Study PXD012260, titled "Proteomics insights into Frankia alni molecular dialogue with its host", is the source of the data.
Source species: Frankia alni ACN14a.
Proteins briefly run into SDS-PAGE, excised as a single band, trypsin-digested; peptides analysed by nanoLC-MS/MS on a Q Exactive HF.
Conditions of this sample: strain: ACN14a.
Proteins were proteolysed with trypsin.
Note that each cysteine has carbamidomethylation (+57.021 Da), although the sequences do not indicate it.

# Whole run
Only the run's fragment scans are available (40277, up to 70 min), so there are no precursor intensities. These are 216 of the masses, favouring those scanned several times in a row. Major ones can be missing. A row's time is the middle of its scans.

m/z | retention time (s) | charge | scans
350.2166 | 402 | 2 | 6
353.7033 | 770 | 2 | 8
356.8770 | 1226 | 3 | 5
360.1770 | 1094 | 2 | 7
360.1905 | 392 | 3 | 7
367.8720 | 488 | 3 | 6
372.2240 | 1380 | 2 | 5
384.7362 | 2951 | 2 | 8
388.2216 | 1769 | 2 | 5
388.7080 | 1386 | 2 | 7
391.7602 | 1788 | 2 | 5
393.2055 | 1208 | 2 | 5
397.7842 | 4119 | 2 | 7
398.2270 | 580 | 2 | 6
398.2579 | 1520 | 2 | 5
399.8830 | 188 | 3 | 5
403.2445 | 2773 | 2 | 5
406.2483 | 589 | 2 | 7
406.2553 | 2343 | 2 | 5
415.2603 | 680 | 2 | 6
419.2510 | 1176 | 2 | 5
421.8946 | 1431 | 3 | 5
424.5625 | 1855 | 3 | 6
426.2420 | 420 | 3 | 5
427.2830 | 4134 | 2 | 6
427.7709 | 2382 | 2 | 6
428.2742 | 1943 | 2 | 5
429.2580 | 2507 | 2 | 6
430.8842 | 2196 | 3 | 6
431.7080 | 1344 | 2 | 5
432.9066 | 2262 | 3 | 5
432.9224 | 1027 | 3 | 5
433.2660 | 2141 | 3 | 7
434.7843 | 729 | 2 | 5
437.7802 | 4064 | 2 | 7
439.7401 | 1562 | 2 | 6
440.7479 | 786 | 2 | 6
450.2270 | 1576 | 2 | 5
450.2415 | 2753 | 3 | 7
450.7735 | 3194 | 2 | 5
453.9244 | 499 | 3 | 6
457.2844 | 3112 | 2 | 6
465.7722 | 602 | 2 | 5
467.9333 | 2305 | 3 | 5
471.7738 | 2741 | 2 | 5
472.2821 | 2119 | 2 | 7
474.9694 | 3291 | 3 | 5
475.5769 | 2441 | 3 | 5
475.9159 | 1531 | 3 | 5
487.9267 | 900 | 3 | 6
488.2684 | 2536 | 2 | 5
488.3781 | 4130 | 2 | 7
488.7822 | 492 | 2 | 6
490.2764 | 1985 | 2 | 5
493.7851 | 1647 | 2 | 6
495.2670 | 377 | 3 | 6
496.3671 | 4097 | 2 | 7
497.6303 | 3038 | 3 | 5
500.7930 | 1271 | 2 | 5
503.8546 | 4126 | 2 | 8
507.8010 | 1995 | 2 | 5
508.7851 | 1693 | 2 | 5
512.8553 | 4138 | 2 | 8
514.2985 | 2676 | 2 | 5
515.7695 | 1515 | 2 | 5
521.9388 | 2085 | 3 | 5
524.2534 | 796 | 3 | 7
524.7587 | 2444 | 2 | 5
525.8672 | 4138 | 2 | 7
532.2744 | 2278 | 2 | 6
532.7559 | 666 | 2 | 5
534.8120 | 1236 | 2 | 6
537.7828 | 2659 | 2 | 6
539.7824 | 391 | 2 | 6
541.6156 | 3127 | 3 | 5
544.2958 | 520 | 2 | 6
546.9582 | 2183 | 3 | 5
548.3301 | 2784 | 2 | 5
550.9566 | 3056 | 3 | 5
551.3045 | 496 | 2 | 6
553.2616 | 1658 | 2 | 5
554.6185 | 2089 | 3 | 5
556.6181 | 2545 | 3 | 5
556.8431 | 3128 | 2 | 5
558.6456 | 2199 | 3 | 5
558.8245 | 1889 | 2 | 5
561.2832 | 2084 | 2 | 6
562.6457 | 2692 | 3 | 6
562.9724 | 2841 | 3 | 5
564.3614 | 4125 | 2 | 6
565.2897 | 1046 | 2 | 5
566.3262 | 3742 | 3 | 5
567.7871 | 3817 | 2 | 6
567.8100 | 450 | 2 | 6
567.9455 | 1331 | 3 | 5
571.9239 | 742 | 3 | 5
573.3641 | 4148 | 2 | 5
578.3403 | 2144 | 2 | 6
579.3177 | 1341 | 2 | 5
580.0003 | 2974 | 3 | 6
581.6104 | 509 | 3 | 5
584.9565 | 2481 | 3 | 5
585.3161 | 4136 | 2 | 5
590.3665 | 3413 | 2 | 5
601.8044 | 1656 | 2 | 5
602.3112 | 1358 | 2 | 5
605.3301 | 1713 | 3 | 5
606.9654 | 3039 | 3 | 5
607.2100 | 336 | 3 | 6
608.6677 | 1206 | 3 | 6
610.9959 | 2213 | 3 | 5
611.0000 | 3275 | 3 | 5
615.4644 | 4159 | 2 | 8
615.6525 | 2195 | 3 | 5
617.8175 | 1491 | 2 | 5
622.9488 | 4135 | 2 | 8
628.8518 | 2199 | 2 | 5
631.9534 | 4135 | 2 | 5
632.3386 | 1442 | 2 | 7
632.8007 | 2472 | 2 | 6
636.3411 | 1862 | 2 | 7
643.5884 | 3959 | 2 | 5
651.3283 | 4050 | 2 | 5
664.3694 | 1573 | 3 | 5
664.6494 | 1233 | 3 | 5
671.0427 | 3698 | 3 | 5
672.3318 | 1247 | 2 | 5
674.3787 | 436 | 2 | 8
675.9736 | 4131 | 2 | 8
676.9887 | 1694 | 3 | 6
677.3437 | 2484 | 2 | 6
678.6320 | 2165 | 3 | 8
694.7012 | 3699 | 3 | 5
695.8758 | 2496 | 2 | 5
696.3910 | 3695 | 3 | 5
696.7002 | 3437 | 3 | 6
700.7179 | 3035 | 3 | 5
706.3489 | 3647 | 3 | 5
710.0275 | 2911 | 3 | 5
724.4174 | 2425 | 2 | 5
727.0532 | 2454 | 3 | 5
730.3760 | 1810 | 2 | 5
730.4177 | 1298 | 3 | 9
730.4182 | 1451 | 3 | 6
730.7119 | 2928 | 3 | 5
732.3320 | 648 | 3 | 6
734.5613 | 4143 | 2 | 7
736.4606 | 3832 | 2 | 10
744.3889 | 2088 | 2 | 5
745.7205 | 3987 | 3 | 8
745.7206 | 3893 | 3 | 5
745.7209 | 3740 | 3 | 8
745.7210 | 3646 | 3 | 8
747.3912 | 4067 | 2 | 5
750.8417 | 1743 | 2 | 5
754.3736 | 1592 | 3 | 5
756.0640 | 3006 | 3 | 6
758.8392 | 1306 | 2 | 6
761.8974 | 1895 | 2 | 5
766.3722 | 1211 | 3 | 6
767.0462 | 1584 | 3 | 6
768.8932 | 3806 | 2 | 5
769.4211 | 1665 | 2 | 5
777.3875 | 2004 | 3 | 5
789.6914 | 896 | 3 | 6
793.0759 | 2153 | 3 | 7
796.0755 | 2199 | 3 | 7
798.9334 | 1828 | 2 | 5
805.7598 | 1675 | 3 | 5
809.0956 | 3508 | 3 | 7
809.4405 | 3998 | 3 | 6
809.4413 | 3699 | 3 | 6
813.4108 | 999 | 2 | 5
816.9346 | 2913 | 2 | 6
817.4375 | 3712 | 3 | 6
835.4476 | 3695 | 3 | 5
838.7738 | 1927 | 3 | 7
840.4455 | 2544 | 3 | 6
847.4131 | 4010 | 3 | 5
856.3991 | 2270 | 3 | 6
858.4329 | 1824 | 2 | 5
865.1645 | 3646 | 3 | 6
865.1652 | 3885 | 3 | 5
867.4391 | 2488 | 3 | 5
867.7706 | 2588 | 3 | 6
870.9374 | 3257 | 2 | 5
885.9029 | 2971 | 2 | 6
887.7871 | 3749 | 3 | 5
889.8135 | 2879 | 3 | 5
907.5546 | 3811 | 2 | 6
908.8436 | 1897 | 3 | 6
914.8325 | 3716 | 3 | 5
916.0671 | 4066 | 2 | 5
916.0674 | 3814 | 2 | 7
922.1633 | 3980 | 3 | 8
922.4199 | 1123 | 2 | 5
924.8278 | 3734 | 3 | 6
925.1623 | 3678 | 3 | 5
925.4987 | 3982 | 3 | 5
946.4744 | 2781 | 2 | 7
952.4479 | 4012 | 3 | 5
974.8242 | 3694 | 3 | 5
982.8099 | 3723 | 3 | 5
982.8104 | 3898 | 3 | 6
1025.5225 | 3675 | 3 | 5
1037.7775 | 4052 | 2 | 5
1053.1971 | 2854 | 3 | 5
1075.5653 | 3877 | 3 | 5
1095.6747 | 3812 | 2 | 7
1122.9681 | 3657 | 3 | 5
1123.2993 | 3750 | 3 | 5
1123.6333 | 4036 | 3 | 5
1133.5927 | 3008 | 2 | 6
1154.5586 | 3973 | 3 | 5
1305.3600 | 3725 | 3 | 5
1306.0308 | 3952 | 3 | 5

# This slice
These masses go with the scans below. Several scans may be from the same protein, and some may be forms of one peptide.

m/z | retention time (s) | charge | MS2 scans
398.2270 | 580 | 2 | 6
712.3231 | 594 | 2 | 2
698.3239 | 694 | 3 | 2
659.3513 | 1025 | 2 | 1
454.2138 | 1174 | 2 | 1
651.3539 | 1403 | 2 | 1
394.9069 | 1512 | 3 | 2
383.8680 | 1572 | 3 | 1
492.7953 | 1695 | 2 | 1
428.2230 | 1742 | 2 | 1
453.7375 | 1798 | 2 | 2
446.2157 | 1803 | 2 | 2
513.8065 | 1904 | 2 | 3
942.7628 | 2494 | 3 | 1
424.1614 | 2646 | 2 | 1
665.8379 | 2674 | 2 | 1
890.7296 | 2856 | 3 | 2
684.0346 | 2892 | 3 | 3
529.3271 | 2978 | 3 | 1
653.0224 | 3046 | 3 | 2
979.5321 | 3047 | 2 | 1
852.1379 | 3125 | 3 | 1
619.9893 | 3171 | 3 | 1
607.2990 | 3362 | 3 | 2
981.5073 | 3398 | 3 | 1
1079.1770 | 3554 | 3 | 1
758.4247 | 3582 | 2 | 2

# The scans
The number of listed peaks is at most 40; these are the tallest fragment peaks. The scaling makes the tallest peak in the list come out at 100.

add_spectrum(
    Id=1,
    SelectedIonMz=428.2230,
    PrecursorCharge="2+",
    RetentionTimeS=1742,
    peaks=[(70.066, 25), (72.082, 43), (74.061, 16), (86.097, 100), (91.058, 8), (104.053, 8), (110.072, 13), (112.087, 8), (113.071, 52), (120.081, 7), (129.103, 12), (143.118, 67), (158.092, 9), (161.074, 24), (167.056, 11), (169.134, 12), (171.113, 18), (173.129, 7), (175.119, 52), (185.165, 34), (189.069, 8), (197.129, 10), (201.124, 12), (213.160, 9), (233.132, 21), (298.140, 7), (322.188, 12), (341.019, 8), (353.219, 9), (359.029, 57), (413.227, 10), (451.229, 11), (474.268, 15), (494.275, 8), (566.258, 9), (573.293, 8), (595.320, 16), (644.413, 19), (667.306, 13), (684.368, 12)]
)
Explained peaks: y1 175.119 | y4 494.275 | y5 595.320 | y1-NH3 158.092 | b2-CH4SO 197.129 | a2 233.132 | immonium T 74.061 | immonium L/I 86.097 | immonium M 104.053 | immonium R-NH3 112.087 | immonium F 120.081
Best candidate: M[+15.9949]LTAFTR
Confidence: moderate
From: Protein translocase subunit SecY (secY, Q0RRQ1), if the peptide is right

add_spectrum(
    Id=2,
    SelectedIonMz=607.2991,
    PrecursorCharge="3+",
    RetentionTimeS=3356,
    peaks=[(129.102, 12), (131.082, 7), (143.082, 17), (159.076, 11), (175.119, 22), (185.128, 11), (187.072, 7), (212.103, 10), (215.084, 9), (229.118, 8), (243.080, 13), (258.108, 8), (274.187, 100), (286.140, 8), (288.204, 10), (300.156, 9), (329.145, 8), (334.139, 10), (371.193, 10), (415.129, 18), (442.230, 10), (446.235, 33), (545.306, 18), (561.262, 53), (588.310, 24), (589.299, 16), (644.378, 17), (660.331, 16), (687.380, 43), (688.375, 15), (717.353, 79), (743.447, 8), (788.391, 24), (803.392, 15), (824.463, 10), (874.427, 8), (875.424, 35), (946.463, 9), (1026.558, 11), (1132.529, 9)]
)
Explained peaks: y1 175.119 | y2 274.187 | y4 446.235 | y5 561.262 | y6 660.331 | y7 717.353 | y8 788.391 | y9 875.424 | y10 946.463 | y12 1132.529 | b2 143.082 | b4 371.193 | b5 442.230 | b6 589.299 | b7 688.375 | b8 803.392 | b9 874.427 | internal AS-CO 131.082 | internal AS 159.076 | internal AL 185.128 | internal DA 187.072 | internal LD 229.118 | internal DAA 258.108 | internal VDA 286.140 | internal ALD 300.156 | internal GVDG 329.145 | internal DAF 334.139
Best candidate: AALDAFVDAASAGVDGDVR
Confidence: very strong
From: Argininosuccinate synthase (argG, Q0RFB2)

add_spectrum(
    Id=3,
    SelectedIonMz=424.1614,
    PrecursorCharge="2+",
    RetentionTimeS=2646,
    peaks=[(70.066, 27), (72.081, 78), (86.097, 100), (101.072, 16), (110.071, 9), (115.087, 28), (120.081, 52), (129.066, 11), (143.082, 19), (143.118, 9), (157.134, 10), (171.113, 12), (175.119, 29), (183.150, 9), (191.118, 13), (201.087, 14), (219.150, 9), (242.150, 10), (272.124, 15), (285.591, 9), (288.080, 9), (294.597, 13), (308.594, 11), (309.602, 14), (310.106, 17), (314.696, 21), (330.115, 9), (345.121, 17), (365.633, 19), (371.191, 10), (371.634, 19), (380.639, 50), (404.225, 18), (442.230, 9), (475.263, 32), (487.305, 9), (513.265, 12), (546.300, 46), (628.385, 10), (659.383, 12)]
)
Explained peaks: none made
Best candidate: not identified

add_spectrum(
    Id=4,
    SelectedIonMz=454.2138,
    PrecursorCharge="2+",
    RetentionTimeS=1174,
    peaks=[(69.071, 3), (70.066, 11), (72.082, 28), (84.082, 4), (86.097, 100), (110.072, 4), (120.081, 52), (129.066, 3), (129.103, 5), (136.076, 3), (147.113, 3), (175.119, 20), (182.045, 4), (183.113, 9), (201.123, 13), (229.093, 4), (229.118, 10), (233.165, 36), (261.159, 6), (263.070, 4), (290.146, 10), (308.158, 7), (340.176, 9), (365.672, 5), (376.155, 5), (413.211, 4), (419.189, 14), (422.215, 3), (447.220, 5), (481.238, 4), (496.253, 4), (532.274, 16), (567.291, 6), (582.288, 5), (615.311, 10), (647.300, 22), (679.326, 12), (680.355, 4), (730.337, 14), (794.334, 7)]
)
Explained peaks: y1 175.119 | y2 290.146 | y3 419.189 | y4 532.274 | y6 794.334 | b2 229.118 | b3 376.155 | y5-CH4SO 615.311 | y6-CH4SO 730.337 | a2 201.123 | precursor-CH4SO(2+) 422.215 | immonium L/I 86.097
Best candidate: IDM[+15.9949]IEDR
Confidence: very strong
From: Argininosuccinate synthase (argG, Q0RFB2)

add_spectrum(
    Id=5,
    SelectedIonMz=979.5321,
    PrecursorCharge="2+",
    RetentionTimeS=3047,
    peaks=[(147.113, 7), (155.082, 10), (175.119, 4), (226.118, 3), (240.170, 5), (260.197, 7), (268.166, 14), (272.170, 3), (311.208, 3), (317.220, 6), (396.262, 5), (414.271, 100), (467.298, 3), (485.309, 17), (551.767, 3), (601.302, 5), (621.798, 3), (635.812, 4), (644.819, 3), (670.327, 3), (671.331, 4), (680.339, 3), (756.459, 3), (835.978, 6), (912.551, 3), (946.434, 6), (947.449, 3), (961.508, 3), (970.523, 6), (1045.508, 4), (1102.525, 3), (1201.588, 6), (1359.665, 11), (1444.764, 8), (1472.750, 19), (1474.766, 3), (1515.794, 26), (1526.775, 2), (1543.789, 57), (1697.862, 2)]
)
Explained peaks: y1 147.113 | y2 260.197 | y3 317.220 | y4 414.271 | y5 485.309 | y8 756.459 | y10 912.551 | y16(2+) 835.978 | b6 670.327 | b8 946.434 | b9 1045.508 | b10 1102.525 | b10(2+) 551.767 | b11 1201.588 | b11(2+) 601.302 | b12(2+) 644.819 | b13 1359.665 | b13(2+) 680.339 | b14 1472.750 | b15 1543.789 | b17 1697.862 | y4-H2O 396.262 | b12-H2O(2+) 635.812 | b13-H2O(2+) 671.331 | b15-NH3 1526.775 | a14 1444.764 | a15 1515.794 | precursor-NH3(2+) 970.523 | internal PG 155.082 | internal APG 226.118 | internal PGL 268.166
Best candidate: GNDQVRFEVGVSALAPGLK via the M+1 peak
Confidence: very strong
From: Argininosuccinate synthase (argG, Q0RFB2)

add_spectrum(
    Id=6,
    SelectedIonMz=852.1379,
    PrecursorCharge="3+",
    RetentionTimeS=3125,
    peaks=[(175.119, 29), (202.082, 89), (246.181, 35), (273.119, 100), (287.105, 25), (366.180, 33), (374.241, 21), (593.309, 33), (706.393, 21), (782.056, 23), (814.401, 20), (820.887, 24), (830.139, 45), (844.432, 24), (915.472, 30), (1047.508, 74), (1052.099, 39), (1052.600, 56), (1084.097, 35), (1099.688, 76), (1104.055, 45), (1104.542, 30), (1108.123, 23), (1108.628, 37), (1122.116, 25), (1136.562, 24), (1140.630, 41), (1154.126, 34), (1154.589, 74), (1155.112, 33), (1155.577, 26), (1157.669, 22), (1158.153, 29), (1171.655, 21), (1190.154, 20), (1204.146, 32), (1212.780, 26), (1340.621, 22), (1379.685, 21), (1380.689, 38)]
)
Explained peaks: y2 246.181 | y10 1099.688 | y11 1212.780 | y18(2+) 1084.097 | y19(2+) 1140.630 | b2 202.082 | b3 273.119 | b11 1340.621 | b14(2+) 814.401 | b20(2+) 1154.126 | y18-CH4SO(2+) 1052.099 | precursor-CH4SO(3+) 830.139 | y18-CH4SO(2+) iso1 1052.600
Best candidate: SNALYM[+15.9949]DRYPLISSLSRPIIVK via the M+2 peak
Confidence: strong
From: Argininosuccinate synthase (argG, Q0RFB2)

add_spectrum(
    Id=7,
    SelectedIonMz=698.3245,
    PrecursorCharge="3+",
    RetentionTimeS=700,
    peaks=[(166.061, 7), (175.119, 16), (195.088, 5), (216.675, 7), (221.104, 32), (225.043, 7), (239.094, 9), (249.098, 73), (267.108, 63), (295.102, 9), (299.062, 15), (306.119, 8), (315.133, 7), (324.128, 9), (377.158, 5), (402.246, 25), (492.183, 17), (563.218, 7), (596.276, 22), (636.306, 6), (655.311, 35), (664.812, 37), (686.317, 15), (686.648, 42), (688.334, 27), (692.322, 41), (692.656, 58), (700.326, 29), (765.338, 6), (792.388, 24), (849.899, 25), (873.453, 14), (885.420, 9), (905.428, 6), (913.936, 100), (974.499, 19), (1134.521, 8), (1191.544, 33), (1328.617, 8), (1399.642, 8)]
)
Explained peaks: y1 175.119 | y3 402.246 | y6 688.334 | y8 873.453 | y9 974.499 | y10 1134.521 | y11 1191.544 | y11(2+) 596.276 | y12 1328.617 | y12(2+) 664.812 | y13 1399.642 | y13(2+) 700.326 | y15(2+) 792.388 | y16(2+) 849.899 | y17(2+) 885.420 | y18(2+) 913.936 | y19(3+) 655.311 | b2 267.108 | b3 324.128 | b8 765.338 | y18-NH3(2+) 905.428 | b2-H2O 249.098 | b3-H2O 306.119 | b4-H2O 377.158 | b5-H2O 492.183 | b6-H2O 563.218 | precursor-H2O(3+) 692.322 | precursor-NH3(3+) 692.656 | internal HG 195.088
Best candidate: EHGADAIAHGCTGKGNDQVR
Confidence: very strong
From: Argininosuccinate synthase (argG, Q0RFB2)

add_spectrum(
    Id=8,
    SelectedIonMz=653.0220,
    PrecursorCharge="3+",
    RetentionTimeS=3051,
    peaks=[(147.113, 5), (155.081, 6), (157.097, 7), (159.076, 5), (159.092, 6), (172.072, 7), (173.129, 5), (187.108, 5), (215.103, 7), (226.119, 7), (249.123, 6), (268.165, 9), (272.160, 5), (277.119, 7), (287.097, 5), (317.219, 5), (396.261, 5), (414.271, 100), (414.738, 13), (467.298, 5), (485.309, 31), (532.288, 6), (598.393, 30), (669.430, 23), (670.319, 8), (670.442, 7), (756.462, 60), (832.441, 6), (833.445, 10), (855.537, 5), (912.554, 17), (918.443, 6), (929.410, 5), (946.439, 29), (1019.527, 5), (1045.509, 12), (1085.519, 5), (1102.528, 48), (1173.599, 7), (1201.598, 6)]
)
Explained peaks: y1 147.113 | y3 317.219 | y4 414.271 | y5 485.309 | y6 598.393 | y7 669.430 | y8 756.462 | y9 855.537 | y10 912.554 | b2 172.072 | b3 287.097 | b8 946.439 | b9 1045.509 | b10 1102.528 | b11 1201.598 | y4-H2O 396.261 | b8-NH3 929.410 | a8 918.443 | a11 1173.599 | internal PG 155.081 | internal VG 157.097 | internal SA 159.076 | internal VS 187.108 | internal APG 226.119 | internal FE-CO 249.123 | internal PGL 268.165 | internal SAL 272.160 | internal FE 277.119 | internal VRFE 532.288
Best candidate: GNDQVRFEVGVSALAPGLK
Confidence: very strong
From: Argininosuccinate synthase (argG, Q0RFB2)

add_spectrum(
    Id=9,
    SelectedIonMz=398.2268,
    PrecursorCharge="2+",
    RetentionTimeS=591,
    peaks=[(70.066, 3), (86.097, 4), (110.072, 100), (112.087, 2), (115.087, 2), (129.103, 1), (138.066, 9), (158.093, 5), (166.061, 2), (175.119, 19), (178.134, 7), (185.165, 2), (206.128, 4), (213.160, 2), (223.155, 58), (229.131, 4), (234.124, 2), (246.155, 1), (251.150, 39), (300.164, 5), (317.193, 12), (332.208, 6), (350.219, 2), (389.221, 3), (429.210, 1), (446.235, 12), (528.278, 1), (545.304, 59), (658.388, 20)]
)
Explained peaks: y1 175.119 | y2 246.155 | y3 317.193 | y4 446.235 | y5 545.304 | y6 658.388 | b2 251.150 | b3 350.219 | y1-NH3 158.093 | y2-NH3 229.131 | y3-NH3 300.164 | y4-NH3 429.210 | y5-NH3 528.278 | b3-H2O 332.208 | a2 223.155 | precursor-H2O(2+) 389.221 | internal LV-CO 185.165 | internal LV 213.160 | immonium L/I 86.097 | immonium H 110.072 | immonium R-NH3 112.087
Best candidate: HLVEAAR
Confidence: weak
Could also be: HIVEAAR - weak
These differ only by I and L, which have the same mass.
From: Argininosuccinate synthase (argG, Q0RFB2)

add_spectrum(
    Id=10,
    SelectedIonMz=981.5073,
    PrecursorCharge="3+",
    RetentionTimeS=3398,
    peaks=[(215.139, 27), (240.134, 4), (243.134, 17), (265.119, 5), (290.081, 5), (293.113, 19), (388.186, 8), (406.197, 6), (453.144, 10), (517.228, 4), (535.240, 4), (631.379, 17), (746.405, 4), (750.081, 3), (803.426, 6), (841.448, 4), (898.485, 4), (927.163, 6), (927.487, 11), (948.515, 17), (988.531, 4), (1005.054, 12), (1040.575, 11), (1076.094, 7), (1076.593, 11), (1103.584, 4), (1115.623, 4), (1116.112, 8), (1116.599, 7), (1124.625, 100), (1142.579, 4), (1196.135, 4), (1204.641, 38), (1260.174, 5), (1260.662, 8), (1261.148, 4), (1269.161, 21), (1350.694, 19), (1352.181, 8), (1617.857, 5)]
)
Explained peaks: y5 631.379 | y6 746.405 | y8 988.531 | y14(2+) 841.448 | y16(2+) 948.515 | y17(2+) 1005.054 | y18(2+) 1040.575 | y19(2+) 1076.094 | y20(2+) 1124.625 | y21(2+) 1204.641 | y22(2+) 1269.161 | y23(2+) 1350.694 | b2 243.134 | b3 406.197 | b4 535.240 | y20-H2O(2+) 1115.623 | y20-NH3(2+) 1116.112 | b3-H2O 388.186 | b4-H2O 517.228 | a2 215.139 | internal PAA 240.134 | internal YE-CO 265.119 | internal EC 290.081 | internal YE 293.113 | internal YEC 453.144 | y19(2+) iso1 1076.593
Best candidate: EIYECPAAITLLTAHRDLEDLTLER
Confidence: very strong
From: Argininosuccinate synthase (argG, Q0RFB2)

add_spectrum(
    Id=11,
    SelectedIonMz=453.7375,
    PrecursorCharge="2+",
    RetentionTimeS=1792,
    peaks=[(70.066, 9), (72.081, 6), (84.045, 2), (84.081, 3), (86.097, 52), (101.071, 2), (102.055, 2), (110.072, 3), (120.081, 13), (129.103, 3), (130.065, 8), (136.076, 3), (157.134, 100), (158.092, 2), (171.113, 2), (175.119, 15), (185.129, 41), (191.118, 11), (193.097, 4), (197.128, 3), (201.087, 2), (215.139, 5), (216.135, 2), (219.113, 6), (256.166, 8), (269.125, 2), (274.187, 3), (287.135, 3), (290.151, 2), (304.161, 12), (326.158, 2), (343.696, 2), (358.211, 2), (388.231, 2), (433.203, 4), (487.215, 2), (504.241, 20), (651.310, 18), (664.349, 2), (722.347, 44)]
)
Explained peaks: y1 175.119 | y2 304.161 | y3 433.203 | y4 504.241 | y5 651.310 | y5(2+) 326.158 | y6 722.347 | b2 185.129 | b3 256.166 | y1-NH3 158.092 | y2-NH3 287.135 | y4-NH3 487.215 | a2 157.134 | internal AF-CO 191.118 | internal AE 201.087 | internal AF 219.113 | internal AFA 290.151 | immonium E-H2O 84.045 | immonium L/I 86.097 | immonium E 102.055 | immonium F 120.081
Best candidate: AIAFAEER
Confidence: very strong
From: Argininosuccinate synthase (argG, Q0RFB2)

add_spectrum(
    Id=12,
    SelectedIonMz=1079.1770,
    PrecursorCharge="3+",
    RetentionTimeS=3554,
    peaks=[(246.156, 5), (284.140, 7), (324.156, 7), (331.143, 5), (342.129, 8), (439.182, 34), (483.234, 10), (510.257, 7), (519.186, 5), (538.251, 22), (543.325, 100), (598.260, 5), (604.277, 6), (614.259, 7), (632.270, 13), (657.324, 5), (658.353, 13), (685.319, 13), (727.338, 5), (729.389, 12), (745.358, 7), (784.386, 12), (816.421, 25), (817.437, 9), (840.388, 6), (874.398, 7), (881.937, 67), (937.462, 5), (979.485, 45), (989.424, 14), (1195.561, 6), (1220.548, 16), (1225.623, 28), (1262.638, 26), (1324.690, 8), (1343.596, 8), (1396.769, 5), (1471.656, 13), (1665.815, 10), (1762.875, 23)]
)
Explained peaks: y2 246.156 | y5 543.325 | y6 658.353 | y7 729.389 | y8 816.421 | y9 979.485 | y11 1225.623 | y12 1324.690 | y15 1665.815 | y16 1762.875 | y16(2+) 881.937 | b5 519.186 | b6 632.270 | b7 745.358 | b8 874.398 | b9 989.424 | b12 1343.596 | b13 1471.656 | b6-H2O 614.259 | b7-H2O 727.338 | a6 604.277 | internal PW 284.140 | internal PPE 324.156 | internal CGI 331.143 | internal EDP 342.129 | internal PPED 439.182 | internal PWAQ 483.234 | internal PPEDV 538.251 | internal PPEDVF 685.319
Best candidate: TAECGILEDPWAQPPEDVFVYSADPTVAR via the M+2 peak
Confidence: very strong
From: Argininosuccinate synthase (argG, Q0RFB2)

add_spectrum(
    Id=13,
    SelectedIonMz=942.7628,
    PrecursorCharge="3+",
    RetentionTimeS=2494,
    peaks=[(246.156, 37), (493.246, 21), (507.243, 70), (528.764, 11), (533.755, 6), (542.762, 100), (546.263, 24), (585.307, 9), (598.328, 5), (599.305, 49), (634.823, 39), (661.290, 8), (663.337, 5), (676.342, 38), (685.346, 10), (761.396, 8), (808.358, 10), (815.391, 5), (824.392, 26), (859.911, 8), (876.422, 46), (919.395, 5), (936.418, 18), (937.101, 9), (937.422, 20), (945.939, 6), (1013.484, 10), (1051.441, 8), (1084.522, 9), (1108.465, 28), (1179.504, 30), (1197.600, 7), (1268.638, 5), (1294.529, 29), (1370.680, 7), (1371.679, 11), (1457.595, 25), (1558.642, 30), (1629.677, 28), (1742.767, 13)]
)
Explained peaks: y2 246.156 | y5 546.263 | y6 661.290 | y7 808.358 | y8 936.418 | y9 1051.441 | y10 1108.465 | y11 1179.504 | y12 1294.529 | y13 1457.595 | y14 1558.642 | y15 1629.677 | y16 1742.767 | b6 598.328 | b7 761.396 | b8 876.422 | b9 1013.484 | b9(2+) 507.243 | b10 1084.522 | b10(2+) 542.762 | b11 1197.600 | b11(2+) 599.305 | b12 1268.638 | b12(2+) 634.823 | b13(2+) 685.346 | b15(2+) 824.392 | b16(2+) 859.911 | b18(2+) 945.939 | y8-NH3 919.395 | b10-H2O(2+) 533.755 | b13-H2O(2+) 676.342 | b15-H2O(2+) 815.391 | b18-NH3(2+) 937.422
Best candidate: RSPGSLYDHALATYDAGDQFDQGDAR
Confidence: very strong
From: Argininosuccinate synthase (argG, Q0RFB2)

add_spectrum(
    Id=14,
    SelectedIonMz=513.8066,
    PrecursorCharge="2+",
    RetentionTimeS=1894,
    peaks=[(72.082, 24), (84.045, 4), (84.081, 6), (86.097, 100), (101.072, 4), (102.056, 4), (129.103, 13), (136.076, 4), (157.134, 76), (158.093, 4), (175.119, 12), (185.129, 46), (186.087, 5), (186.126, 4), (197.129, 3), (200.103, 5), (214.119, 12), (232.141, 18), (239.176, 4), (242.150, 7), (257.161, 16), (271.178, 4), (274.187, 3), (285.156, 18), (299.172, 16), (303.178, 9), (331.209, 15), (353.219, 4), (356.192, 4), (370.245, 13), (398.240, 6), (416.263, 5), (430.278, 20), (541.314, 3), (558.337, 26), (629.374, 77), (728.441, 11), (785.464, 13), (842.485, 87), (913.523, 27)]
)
Explained peaks: y1 175.119 | y2 232.141 | y3 331.209 | y4 430.278 | y5 558.337 | y6 629.374 | y7 728.441 | y8 785.464 | y9 842.485 | y10 913.523 | b2 185.129 | b3 242.150 | b4 299.172 | b5 398.240 | y1-NH3 158.093 | y5-NH3 541.314 | a2 157.134 | a4 271.178 | a5 370.245 | internal AGG 186.087 | internal AQ 200.103 | internal GGV 214.119 | internal AGGV 285.156 | internal GVAQ 356.192 | immonium V 72.082 | immonium Q-NH3 84.045 | immonium L/I 86.097 | immonium Q 101.072
Best candidate: LAGGVAQVVGR
Confidence: very strong
From: Argininosuccinate synthase (argG, Q0RFB2)

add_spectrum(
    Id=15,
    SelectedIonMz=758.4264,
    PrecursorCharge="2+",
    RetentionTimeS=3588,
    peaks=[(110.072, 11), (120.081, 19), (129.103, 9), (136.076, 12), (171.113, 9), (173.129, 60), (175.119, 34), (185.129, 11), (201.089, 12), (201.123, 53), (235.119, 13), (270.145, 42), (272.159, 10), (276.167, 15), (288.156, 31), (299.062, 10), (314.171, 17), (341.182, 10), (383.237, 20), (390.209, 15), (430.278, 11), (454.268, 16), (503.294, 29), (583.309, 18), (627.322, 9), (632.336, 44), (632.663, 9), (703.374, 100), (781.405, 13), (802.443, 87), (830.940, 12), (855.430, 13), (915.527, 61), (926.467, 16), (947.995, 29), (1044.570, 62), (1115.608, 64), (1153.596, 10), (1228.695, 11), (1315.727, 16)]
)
Explained peaks: y1 175.119 | y2 276.167 | y3 390.209 | y4 503.294 | y5 632.336 | y6 703.374 | y7 802.443 | y8 915.527 | y9 1044.570 | y10 1115.608 | y11 1228.695 | y12 1315.727 | b2 201.123 | b3 288.156 | b3-H2O 270.145 | b5-H2O 454.268 | b6-H2O 583.309 | a2 173.129 | internal VA 171.113 | internal LA 185.129 | internal AE 201.089 | internal SLA 272.159 | internal LAE 314.171
Best candidate: SLSLAELVAELNTR
Confidence: very strong
From: Argininosuccinate synthase (argG, Q0RFB2)

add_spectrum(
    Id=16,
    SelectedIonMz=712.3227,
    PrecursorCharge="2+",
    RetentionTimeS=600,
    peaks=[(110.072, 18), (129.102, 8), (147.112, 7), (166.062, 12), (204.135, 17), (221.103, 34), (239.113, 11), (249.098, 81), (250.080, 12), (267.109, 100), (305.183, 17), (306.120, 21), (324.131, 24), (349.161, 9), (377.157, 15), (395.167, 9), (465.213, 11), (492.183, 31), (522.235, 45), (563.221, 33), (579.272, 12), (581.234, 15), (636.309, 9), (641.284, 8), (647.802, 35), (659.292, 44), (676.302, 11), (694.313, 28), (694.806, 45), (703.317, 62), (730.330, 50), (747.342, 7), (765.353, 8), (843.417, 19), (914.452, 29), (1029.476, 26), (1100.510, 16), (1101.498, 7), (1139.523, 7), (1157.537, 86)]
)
Relative to scan 7, the neutral mass is about 669.32 Da lighter. Recurring here: that scan's b2, b3 and b8. Moved by the same mass: scan 7's y8 to 204.135 (y2 here), y9 to 305.183 (y3 here), y11 to 522.235 (y5 here), y12 to 659.292 (y6 here), y13 to 730.330 (y7 here).
Explained peaks: y1 147.112 | y2 204.135 | y3 305.183 | y4 465.213 | y5 522.235 | y6 659.292 | y7 730.330 | y8 843.417 | y9 914.452 | y10 1029.476 | y11 1100.510 | y12 1157.537 | y12(2+) 579.272 | y13(2+) 647.802 | b2 267.109 | b3 324.131 | b4 395.167 | b6 581.234 | b7 694.313 | b8 765.353 | y1-H2O 129.102 | y6-H2O 641.284 | y12-H2O 1139.523 | b2-H2O 249.098 | b3-H2O 306.120 | b4-H2O 377.157 | b5-H2O 492.183 | b6-H2O 563.221 | b7-H2O 676.302 | b8-H2O 747.342 | a2 239.113 | precursor-H2O(2+) 703.317 | immonium H 110.072
Best candidate: EHGADAIAHGCTGK
Confidence: very strong
From: Argininosuccinate synthase (argG, Q0RFB2)

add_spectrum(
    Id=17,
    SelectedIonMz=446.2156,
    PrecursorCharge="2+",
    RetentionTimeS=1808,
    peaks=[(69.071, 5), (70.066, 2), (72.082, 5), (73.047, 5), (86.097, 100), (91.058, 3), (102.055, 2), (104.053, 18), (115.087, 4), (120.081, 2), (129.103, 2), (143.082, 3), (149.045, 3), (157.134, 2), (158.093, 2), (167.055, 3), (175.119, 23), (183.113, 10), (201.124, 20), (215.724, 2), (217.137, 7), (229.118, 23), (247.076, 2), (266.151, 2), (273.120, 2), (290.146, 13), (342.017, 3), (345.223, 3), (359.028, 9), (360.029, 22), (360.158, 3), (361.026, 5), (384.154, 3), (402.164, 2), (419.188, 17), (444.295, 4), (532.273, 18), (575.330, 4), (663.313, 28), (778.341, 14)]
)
Against scan 4, this peptide measures about 16.00 Da lighter. Shared peaks include scan 4's b2, y1, y2, y3 and y4. Shifted by that mass: that scan's b3 to 360.158, y6 to 778.341.
Explained peaks: y1 175.119 | y2 290.146 | y3 419.188 | y4 532.273 | y5 663.313 | y6 778.341 | b2 229.118 | b3 360.158 | y1-NH3 158.093 | y2-NH3 273.120 | y3-NH3 402.164 | a2 201.124 | internal DM 247.076 | immonium L/I 86.097 | immonium E 102.055 | immonium M 104.053
Best candidate: IDMIEDR
Confidence: very strong
From: Argininosuccinate synthase (argG, Q0RFB2)

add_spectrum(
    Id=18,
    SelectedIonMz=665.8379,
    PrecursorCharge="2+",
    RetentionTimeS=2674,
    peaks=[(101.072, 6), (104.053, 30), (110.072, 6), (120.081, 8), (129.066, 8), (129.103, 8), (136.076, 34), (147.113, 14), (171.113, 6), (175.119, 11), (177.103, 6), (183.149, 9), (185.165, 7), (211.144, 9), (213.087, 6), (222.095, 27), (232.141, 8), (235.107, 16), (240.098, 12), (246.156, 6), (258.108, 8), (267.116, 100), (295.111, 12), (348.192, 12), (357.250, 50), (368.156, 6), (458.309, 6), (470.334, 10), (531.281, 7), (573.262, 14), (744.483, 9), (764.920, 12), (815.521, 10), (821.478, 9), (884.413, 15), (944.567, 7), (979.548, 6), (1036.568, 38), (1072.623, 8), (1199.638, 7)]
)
Explained peaks: y1 147.113 | y3 357.250 | y4 470.334 | y7 821.478 | y9 979.548 | y10 1036.568 | y11 1199.638 | b2 295.111 | y1-H2O 129.103 | a2 267.116 | internal LP-CO 183.149 | internal LP 211.144 | immonium M 104.053 | immonium Y 136.076
Best candidate: MYGGTSTYLPIK
Confidence: very strong
From: Protein translocase subunit SecY (secY, Q0RRQ1)

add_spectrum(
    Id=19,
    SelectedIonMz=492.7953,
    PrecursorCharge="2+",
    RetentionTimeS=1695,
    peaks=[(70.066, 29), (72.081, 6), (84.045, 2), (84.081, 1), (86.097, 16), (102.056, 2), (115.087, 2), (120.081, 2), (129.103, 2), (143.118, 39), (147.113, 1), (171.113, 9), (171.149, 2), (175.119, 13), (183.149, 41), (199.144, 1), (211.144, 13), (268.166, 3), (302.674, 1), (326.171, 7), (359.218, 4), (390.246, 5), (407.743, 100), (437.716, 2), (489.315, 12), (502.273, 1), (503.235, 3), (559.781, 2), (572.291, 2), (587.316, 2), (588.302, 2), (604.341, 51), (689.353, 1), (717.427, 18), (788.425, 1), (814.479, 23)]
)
Explained peaks: y1 175.119 | y3 390.246 | y4 489.315 | y5 604.341 | y5(2+) 302.674 | y6 717.427 | y6(2+) 359.218 | y7 814.479 | y7(2+) 407.743 | b2 171.113 | b3 268.166 | y5-NH3 587.316 | a2 143.118 | internal LP-CO 183.149 | internal LP 211.144 | internal PID 326.171 | immonium P 70.066 | immonium V 72.081 | immonium K-NH3 84.081 | immonium L/I 86.097
Best candidate: GLPIDVSKR
Confidence: very strong
From: Argininosuccinate synthase (argG, Q0RFB2)

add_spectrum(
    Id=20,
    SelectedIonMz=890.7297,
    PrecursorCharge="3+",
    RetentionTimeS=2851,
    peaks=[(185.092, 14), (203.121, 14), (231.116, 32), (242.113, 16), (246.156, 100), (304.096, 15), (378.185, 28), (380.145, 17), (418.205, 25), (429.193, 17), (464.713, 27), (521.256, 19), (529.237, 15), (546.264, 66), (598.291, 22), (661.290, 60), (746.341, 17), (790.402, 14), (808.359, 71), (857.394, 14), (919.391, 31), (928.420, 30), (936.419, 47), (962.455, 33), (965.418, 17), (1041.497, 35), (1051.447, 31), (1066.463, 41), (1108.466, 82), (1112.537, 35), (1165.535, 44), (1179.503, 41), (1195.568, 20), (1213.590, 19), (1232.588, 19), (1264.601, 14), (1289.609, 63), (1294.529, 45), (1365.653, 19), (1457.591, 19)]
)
Against scan 13, this peptide measures about 156.10 Da lighter. Shared peaks include scan 13's y6, y7, y8, y9, y10, y11, y12 and y13. Shifted by that mass, divided by the ion's charge: scan 13's b9(2+) to 429.193 (b8(2+) here), b10 to 928.420 (b9 here), b10(2+) to 464.713 (b9(2+) here), b11 to 1041.497 (b10 here), b11(2+) to 521.256 (b10(2+) here).
Explained peaks: y2 246.156 | y4 418.205 | y5 546.264 | y6 661.290 | y7 808.359 | y8 936.419 | y9 1051.447 | y10 1108.466 | y11 1179.503 | y12 1294.529 | y13 1457.591 | b2 185.092 | b3 242.113 | b8(2+) 429.193 | b9 928.420 | b9(2+) 464.713 | b10 1041.497 | b10(2+) 521.256 | b11 1112.537 | b12 1213.590 | b14(2+) 746.341 | y5-NH3 529.237 | y8-NH3 919.391 | b12-H2O 1195.568 | b12-H2O(2+) 598.291 | internal TYD 380.145
Best candidate: SPGSLYDHALATYDAGDQFDQGDAR
Confidence: very strong
From: Argininosuccinate synthase (argG, Q0RFB2)

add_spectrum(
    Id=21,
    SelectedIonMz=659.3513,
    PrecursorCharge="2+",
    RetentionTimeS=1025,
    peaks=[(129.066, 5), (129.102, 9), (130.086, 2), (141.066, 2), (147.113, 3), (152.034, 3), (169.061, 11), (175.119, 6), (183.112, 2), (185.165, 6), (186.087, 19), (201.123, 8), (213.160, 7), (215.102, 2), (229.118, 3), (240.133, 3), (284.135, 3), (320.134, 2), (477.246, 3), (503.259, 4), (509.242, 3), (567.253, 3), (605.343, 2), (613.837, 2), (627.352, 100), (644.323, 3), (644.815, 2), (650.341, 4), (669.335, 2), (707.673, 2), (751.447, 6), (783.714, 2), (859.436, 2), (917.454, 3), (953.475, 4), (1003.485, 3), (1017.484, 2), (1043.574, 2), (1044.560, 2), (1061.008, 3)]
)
Explained peaks: y1 175.119 | y5 567.253 | b2 213.160 | b7 751.447 | y5-CH4SO 503.259 | y9-NH3 1017.484 | y9-NH3(2+) 509.242 | a2 185.165 | precursor-CH4SO(2+) 627.352 | precursor-H2O(2+) 650.341
Best candidate: VLAPVRDSGM[+15.9949]TR
Confidence: strong
From: Argininosuccinate synthase (argG, Q0RFB2)

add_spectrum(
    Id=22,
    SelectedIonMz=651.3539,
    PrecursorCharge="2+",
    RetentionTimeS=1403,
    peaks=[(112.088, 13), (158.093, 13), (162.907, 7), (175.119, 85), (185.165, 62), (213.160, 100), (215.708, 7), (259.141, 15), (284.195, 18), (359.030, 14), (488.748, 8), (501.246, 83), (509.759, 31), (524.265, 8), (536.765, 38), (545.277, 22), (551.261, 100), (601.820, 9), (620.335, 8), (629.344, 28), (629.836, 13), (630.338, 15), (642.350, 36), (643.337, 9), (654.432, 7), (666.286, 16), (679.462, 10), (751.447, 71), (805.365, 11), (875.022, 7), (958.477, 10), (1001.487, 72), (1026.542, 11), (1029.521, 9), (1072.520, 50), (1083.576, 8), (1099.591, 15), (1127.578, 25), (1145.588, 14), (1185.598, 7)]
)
Against scan 21, this peptide measures about 15.99 Da lighter. Recurring here: that scan's b2, b7 and y1. Shifted by that mass: scan 21's y5 to 551.261.
Explained peaks: y1 175.119 | y5 551.261 | y6 666.286 | y9(2+) 509.759 | y10(2+) 545.277 | y11(2+) 601.820 | b2 213.160 | b3 284.195 | b7 751.447 | b10 1026.542 | b11 1127.578 | y1-NH3 158.093 | y2-NH3 259.141 | y7-NH3 805.365 | y9-NH3 1001.487 | y9-NH3(2+) 501.246 | y10-NH3 1072.520 | y10-NH3(2+) 536.765 | y11-NH3 1185.598 | a2 185.165 | a11 1099.591 | precursor-H2O(2+) 642.350 | immonium R-NH3 112.088
Best candidate: VLAPVRDSGMTR
Confidence: very strong
From: Argininosuccinate synthase (argG, Q0RFB2)

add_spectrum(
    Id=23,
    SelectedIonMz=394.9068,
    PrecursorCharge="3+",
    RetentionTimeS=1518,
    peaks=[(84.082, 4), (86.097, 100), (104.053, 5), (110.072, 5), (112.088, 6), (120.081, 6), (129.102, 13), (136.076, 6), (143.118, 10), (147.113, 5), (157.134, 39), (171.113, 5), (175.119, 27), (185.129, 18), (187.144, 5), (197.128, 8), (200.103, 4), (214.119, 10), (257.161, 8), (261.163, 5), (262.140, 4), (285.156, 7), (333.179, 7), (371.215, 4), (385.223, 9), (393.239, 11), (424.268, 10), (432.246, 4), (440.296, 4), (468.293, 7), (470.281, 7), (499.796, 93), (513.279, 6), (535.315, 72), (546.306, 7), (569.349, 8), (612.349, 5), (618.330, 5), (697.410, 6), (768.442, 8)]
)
Explained peaks: y1 175.119 | y7(2+) 393.239 | y10(2+) 499.796 | y11(2+) 535.315 | b2 185.129 | y3-NH3 371.215 | y4-NH3 470.281 | y5-NH3 569.349 | y6-NH3 697.410 | y7-NH3 768.442 | a2 157.134 | internal VA-CO 143.118 | internal VA 171.113 | internal AQ 200.103 | internal GGV 214.119 | internal AGGV 285.156 | immonium L/I 86.097 | immonium R-NH3 112.088
Best candidate: LAGGVAQVVGRR
Confidence: strong
From: Argininosuccinate synthase (argG, Q0RFB2)

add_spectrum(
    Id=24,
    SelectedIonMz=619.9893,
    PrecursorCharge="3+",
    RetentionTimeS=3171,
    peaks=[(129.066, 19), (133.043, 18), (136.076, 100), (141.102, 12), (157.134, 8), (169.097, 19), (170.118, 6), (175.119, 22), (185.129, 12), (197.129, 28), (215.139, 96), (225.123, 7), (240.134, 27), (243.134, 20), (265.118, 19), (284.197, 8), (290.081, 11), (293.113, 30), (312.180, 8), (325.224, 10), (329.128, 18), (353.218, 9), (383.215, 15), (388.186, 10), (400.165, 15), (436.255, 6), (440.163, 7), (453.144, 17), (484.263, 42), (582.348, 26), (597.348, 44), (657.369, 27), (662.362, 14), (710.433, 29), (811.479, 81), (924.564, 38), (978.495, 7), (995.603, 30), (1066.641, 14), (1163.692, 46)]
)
Relative to scan 10, the neutral mass is about 1084.55 Da lighter. The peaks in common include that scan's b2. Moved by the same mass, divided by the ion's charge: scan 10's y20(2+) to 582.348 (y11(2+) here), y21(2+) to 662.362 (y12(2+) here).
Explained peaks: y1 175.119 | y2 312.180 | y3 383.215 | y4 484.263 | y5 597.348 | y6 710.433 | y7 811.479 | y8 924.564 | y9 995.603 | y10 1066.641 | y11 1163.692 | y11(2+) 582.348 | y12(2+) 662.362 | b2 243.134 | b2-H2O 225.123 | b3-H2O 388.186 | a2 215.139 | internal PA-CO 141.102 | internal AI-CO 157.134 | internal PA 169.097 | internal AI 185.129 | internal PAA 240.134 | internal YE-CO 265.118 | internal EC 290.081 | internal YE 293.113 | internal CPA 329.128 | internal PAAI 353.218 | internal CPAA 400.165 | internal YEC 453.144 | immonium C(cam) 133.043 | immonium Y 136.076
Best candidate: EIYECPAAITLLTAHR
Confidence: very strong
From: Argininosuccinate synthase (argG, Q0RFB2)

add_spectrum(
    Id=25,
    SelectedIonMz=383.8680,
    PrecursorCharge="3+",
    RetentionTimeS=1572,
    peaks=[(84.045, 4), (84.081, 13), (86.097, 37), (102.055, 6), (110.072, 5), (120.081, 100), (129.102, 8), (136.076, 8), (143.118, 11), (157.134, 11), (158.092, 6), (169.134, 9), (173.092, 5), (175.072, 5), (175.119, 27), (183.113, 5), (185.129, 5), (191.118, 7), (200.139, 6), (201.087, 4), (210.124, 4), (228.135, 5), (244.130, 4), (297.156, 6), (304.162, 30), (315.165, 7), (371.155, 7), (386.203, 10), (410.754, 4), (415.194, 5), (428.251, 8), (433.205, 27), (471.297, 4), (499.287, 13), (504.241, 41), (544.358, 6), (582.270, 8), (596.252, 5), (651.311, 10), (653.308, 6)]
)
Against scan 11, the neutral mass is about 243.12 Da heavier. The peaks in common include scan 11's y1, y2, y3, y4 and y5. Moved by the same mass: that scan's b2 to 428.251 (b4 here), b3 to 499.287 (b5 here).
Explained peaks: y1 175.119 | y2 304.162 | y3 433.205 | y4 504.241 | y5 651.311 | b2 244.130 | b3 315.165 | b4 428.251 | b5 499.287 | y1-NH3 158.092 | y3-H2O 415.194 | b3-H2O 297.156 | internal AI-CO 157.134 | internal AE-CO 173.092 | internal AI 185.129 | internal KA 200.139 | internal AE 201.087 | immonium E-H2O 84.045 | immonium K-NH3 84.081 | immonium L/I 86.097 | immonium E 102.055 | immonium F 120.081
Best candidate: DKAIAFAEER
Confidence: very strong
From: Argininosuccinate synthase (argG, Q0RFB2)

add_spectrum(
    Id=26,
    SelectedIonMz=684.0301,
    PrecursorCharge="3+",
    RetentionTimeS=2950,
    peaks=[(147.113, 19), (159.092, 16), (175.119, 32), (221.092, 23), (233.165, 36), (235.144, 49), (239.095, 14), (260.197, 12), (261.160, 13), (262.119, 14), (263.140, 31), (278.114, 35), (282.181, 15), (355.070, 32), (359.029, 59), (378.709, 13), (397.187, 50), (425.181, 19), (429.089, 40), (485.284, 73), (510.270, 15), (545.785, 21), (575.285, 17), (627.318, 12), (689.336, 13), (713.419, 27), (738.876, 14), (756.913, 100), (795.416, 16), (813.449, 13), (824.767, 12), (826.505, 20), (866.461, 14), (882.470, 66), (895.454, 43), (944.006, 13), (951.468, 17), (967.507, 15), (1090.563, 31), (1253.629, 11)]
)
Explained peaks: y1 147.113 | y2 260.197 | y14(2+) 756.913 | y15(2+) 813.449 | y18(2+) 944.006 | b2 221.092 | b3 278.114 | b4 425.181 | a4 397.187 | internal GGF 262.119
Best candidate: YGGFIPGIRPGNPTAEYLK
Confidence: strong
From: Protein translocase subunit SecY (secY, Q0RRQ1)

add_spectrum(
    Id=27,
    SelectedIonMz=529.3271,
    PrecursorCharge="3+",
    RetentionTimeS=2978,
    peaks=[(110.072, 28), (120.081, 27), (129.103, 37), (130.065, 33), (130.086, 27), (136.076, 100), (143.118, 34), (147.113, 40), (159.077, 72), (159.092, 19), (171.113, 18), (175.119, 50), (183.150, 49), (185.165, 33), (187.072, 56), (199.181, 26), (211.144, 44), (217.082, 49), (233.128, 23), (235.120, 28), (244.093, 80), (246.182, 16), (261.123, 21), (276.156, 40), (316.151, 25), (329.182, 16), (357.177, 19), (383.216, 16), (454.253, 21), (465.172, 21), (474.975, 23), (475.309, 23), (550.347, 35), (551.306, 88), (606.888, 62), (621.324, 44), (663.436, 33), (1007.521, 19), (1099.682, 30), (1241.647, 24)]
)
Explained peaks: y1 147.113 | y2 246.182 | y10 1099.682 | y10(2+) 550.347 | y11(2+) 606.888 | y12(2+) 663.436 | y13(3+) 474.975 | b2 261.123 | y1-H2O 129.103 | y1-NH3 130.086 | a2 233.128 | immonium Y 136.076 | y13(3+) iso1 475.309
Best candidate: YPLISSLSRPIIVK
Confidence: strong
From: Argininosuccinate synthase (argG, Q0RFB2)

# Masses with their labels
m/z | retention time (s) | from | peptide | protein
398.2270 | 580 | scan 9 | HLVEAAR (I or L uncertain) | argG
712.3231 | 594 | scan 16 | EHGADAIAHGCTGK | argG
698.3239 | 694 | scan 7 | EHGADAIAHGCTGKGNDQVR | argG
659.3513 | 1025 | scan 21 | VLAPVRDSGM[+15.9949]TR | argG
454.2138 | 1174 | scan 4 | IDM[+15.9949]IEDR | argG
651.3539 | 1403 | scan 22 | VLAPVRDSGMTR | argG
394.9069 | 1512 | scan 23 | LAGGVAQVVGRR | argG
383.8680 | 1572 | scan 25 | DKAIAFAEER | argG
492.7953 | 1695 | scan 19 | GLPIDVSKR | argG
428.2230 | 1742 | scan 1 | M[+15.9949]LTAFTR (uncertain) | secY, if the peptide is right
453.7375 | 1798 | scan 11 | AIAFAEER | argG
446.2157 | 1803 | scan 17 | IDMIEDR | argG
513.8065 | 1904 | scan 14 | LAGGVAQVVGR | argG
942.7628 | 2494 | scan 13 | RSPGSLYDHALATYDAGDQFDQGDAR | argG
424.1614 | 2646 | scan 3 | not assigned | -
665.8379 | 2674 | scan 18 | MYGGTSTYLPIK | secY
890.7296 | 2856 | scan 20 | SPGSLYDHALATYDAGDQFDQGDAR | argG
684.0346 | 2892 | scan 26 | YGGFIPGIRPGNPTAEYLK | secY
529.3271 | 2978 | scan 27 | YPLISSLSRPIIVK | argG
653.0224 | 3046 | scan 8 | GNDQVRFEVGVSALAPGLK | argG
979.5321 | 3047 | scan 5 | GNDQVRFEVGVSALAPGLK via the M+1 peak | argG
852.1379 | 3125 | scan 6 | SNALYM[+15.9949]DRYPLISSLSRPIIVK via the M+2 peak | argG
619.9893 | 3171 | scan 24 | EIYECPAAITLLTAHR | argG
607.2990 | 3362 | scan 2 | AALDAFVDAASAGVDGDVR | argG
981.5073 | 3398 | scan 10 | EIYECPAAITLLTAHRDLEDLTLER | argG
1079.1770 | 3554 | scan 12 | TAECGILEDPWAQPPEDVFVYSADPTVAR via the M+2 peak | argG
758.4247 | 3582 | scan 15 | SLSLAELVAELNTR | argG

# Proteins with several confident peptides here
- Scans 2, 4, 5, 6, 7, 8, 9, 10, 11, 12, 13, 14, 15, 16, 17, 19, 20, 21, 22, 23, 24, 25 and 27: 20 peptides of Argininosuccinate synthase (argG, Q0RFB2). These scans cover residues 79-171, 184-212, 233-246, 255-261, 269-293, 321-339 and 342-378 of its 400 residues.
- Scans 18 and 26: 2 peptides of Protein translocase subunit SecY (secY, Q0RRQ1). These scans cover residues 254-265 and 344-362 of its 430 residues. Scan 1 may belong here too.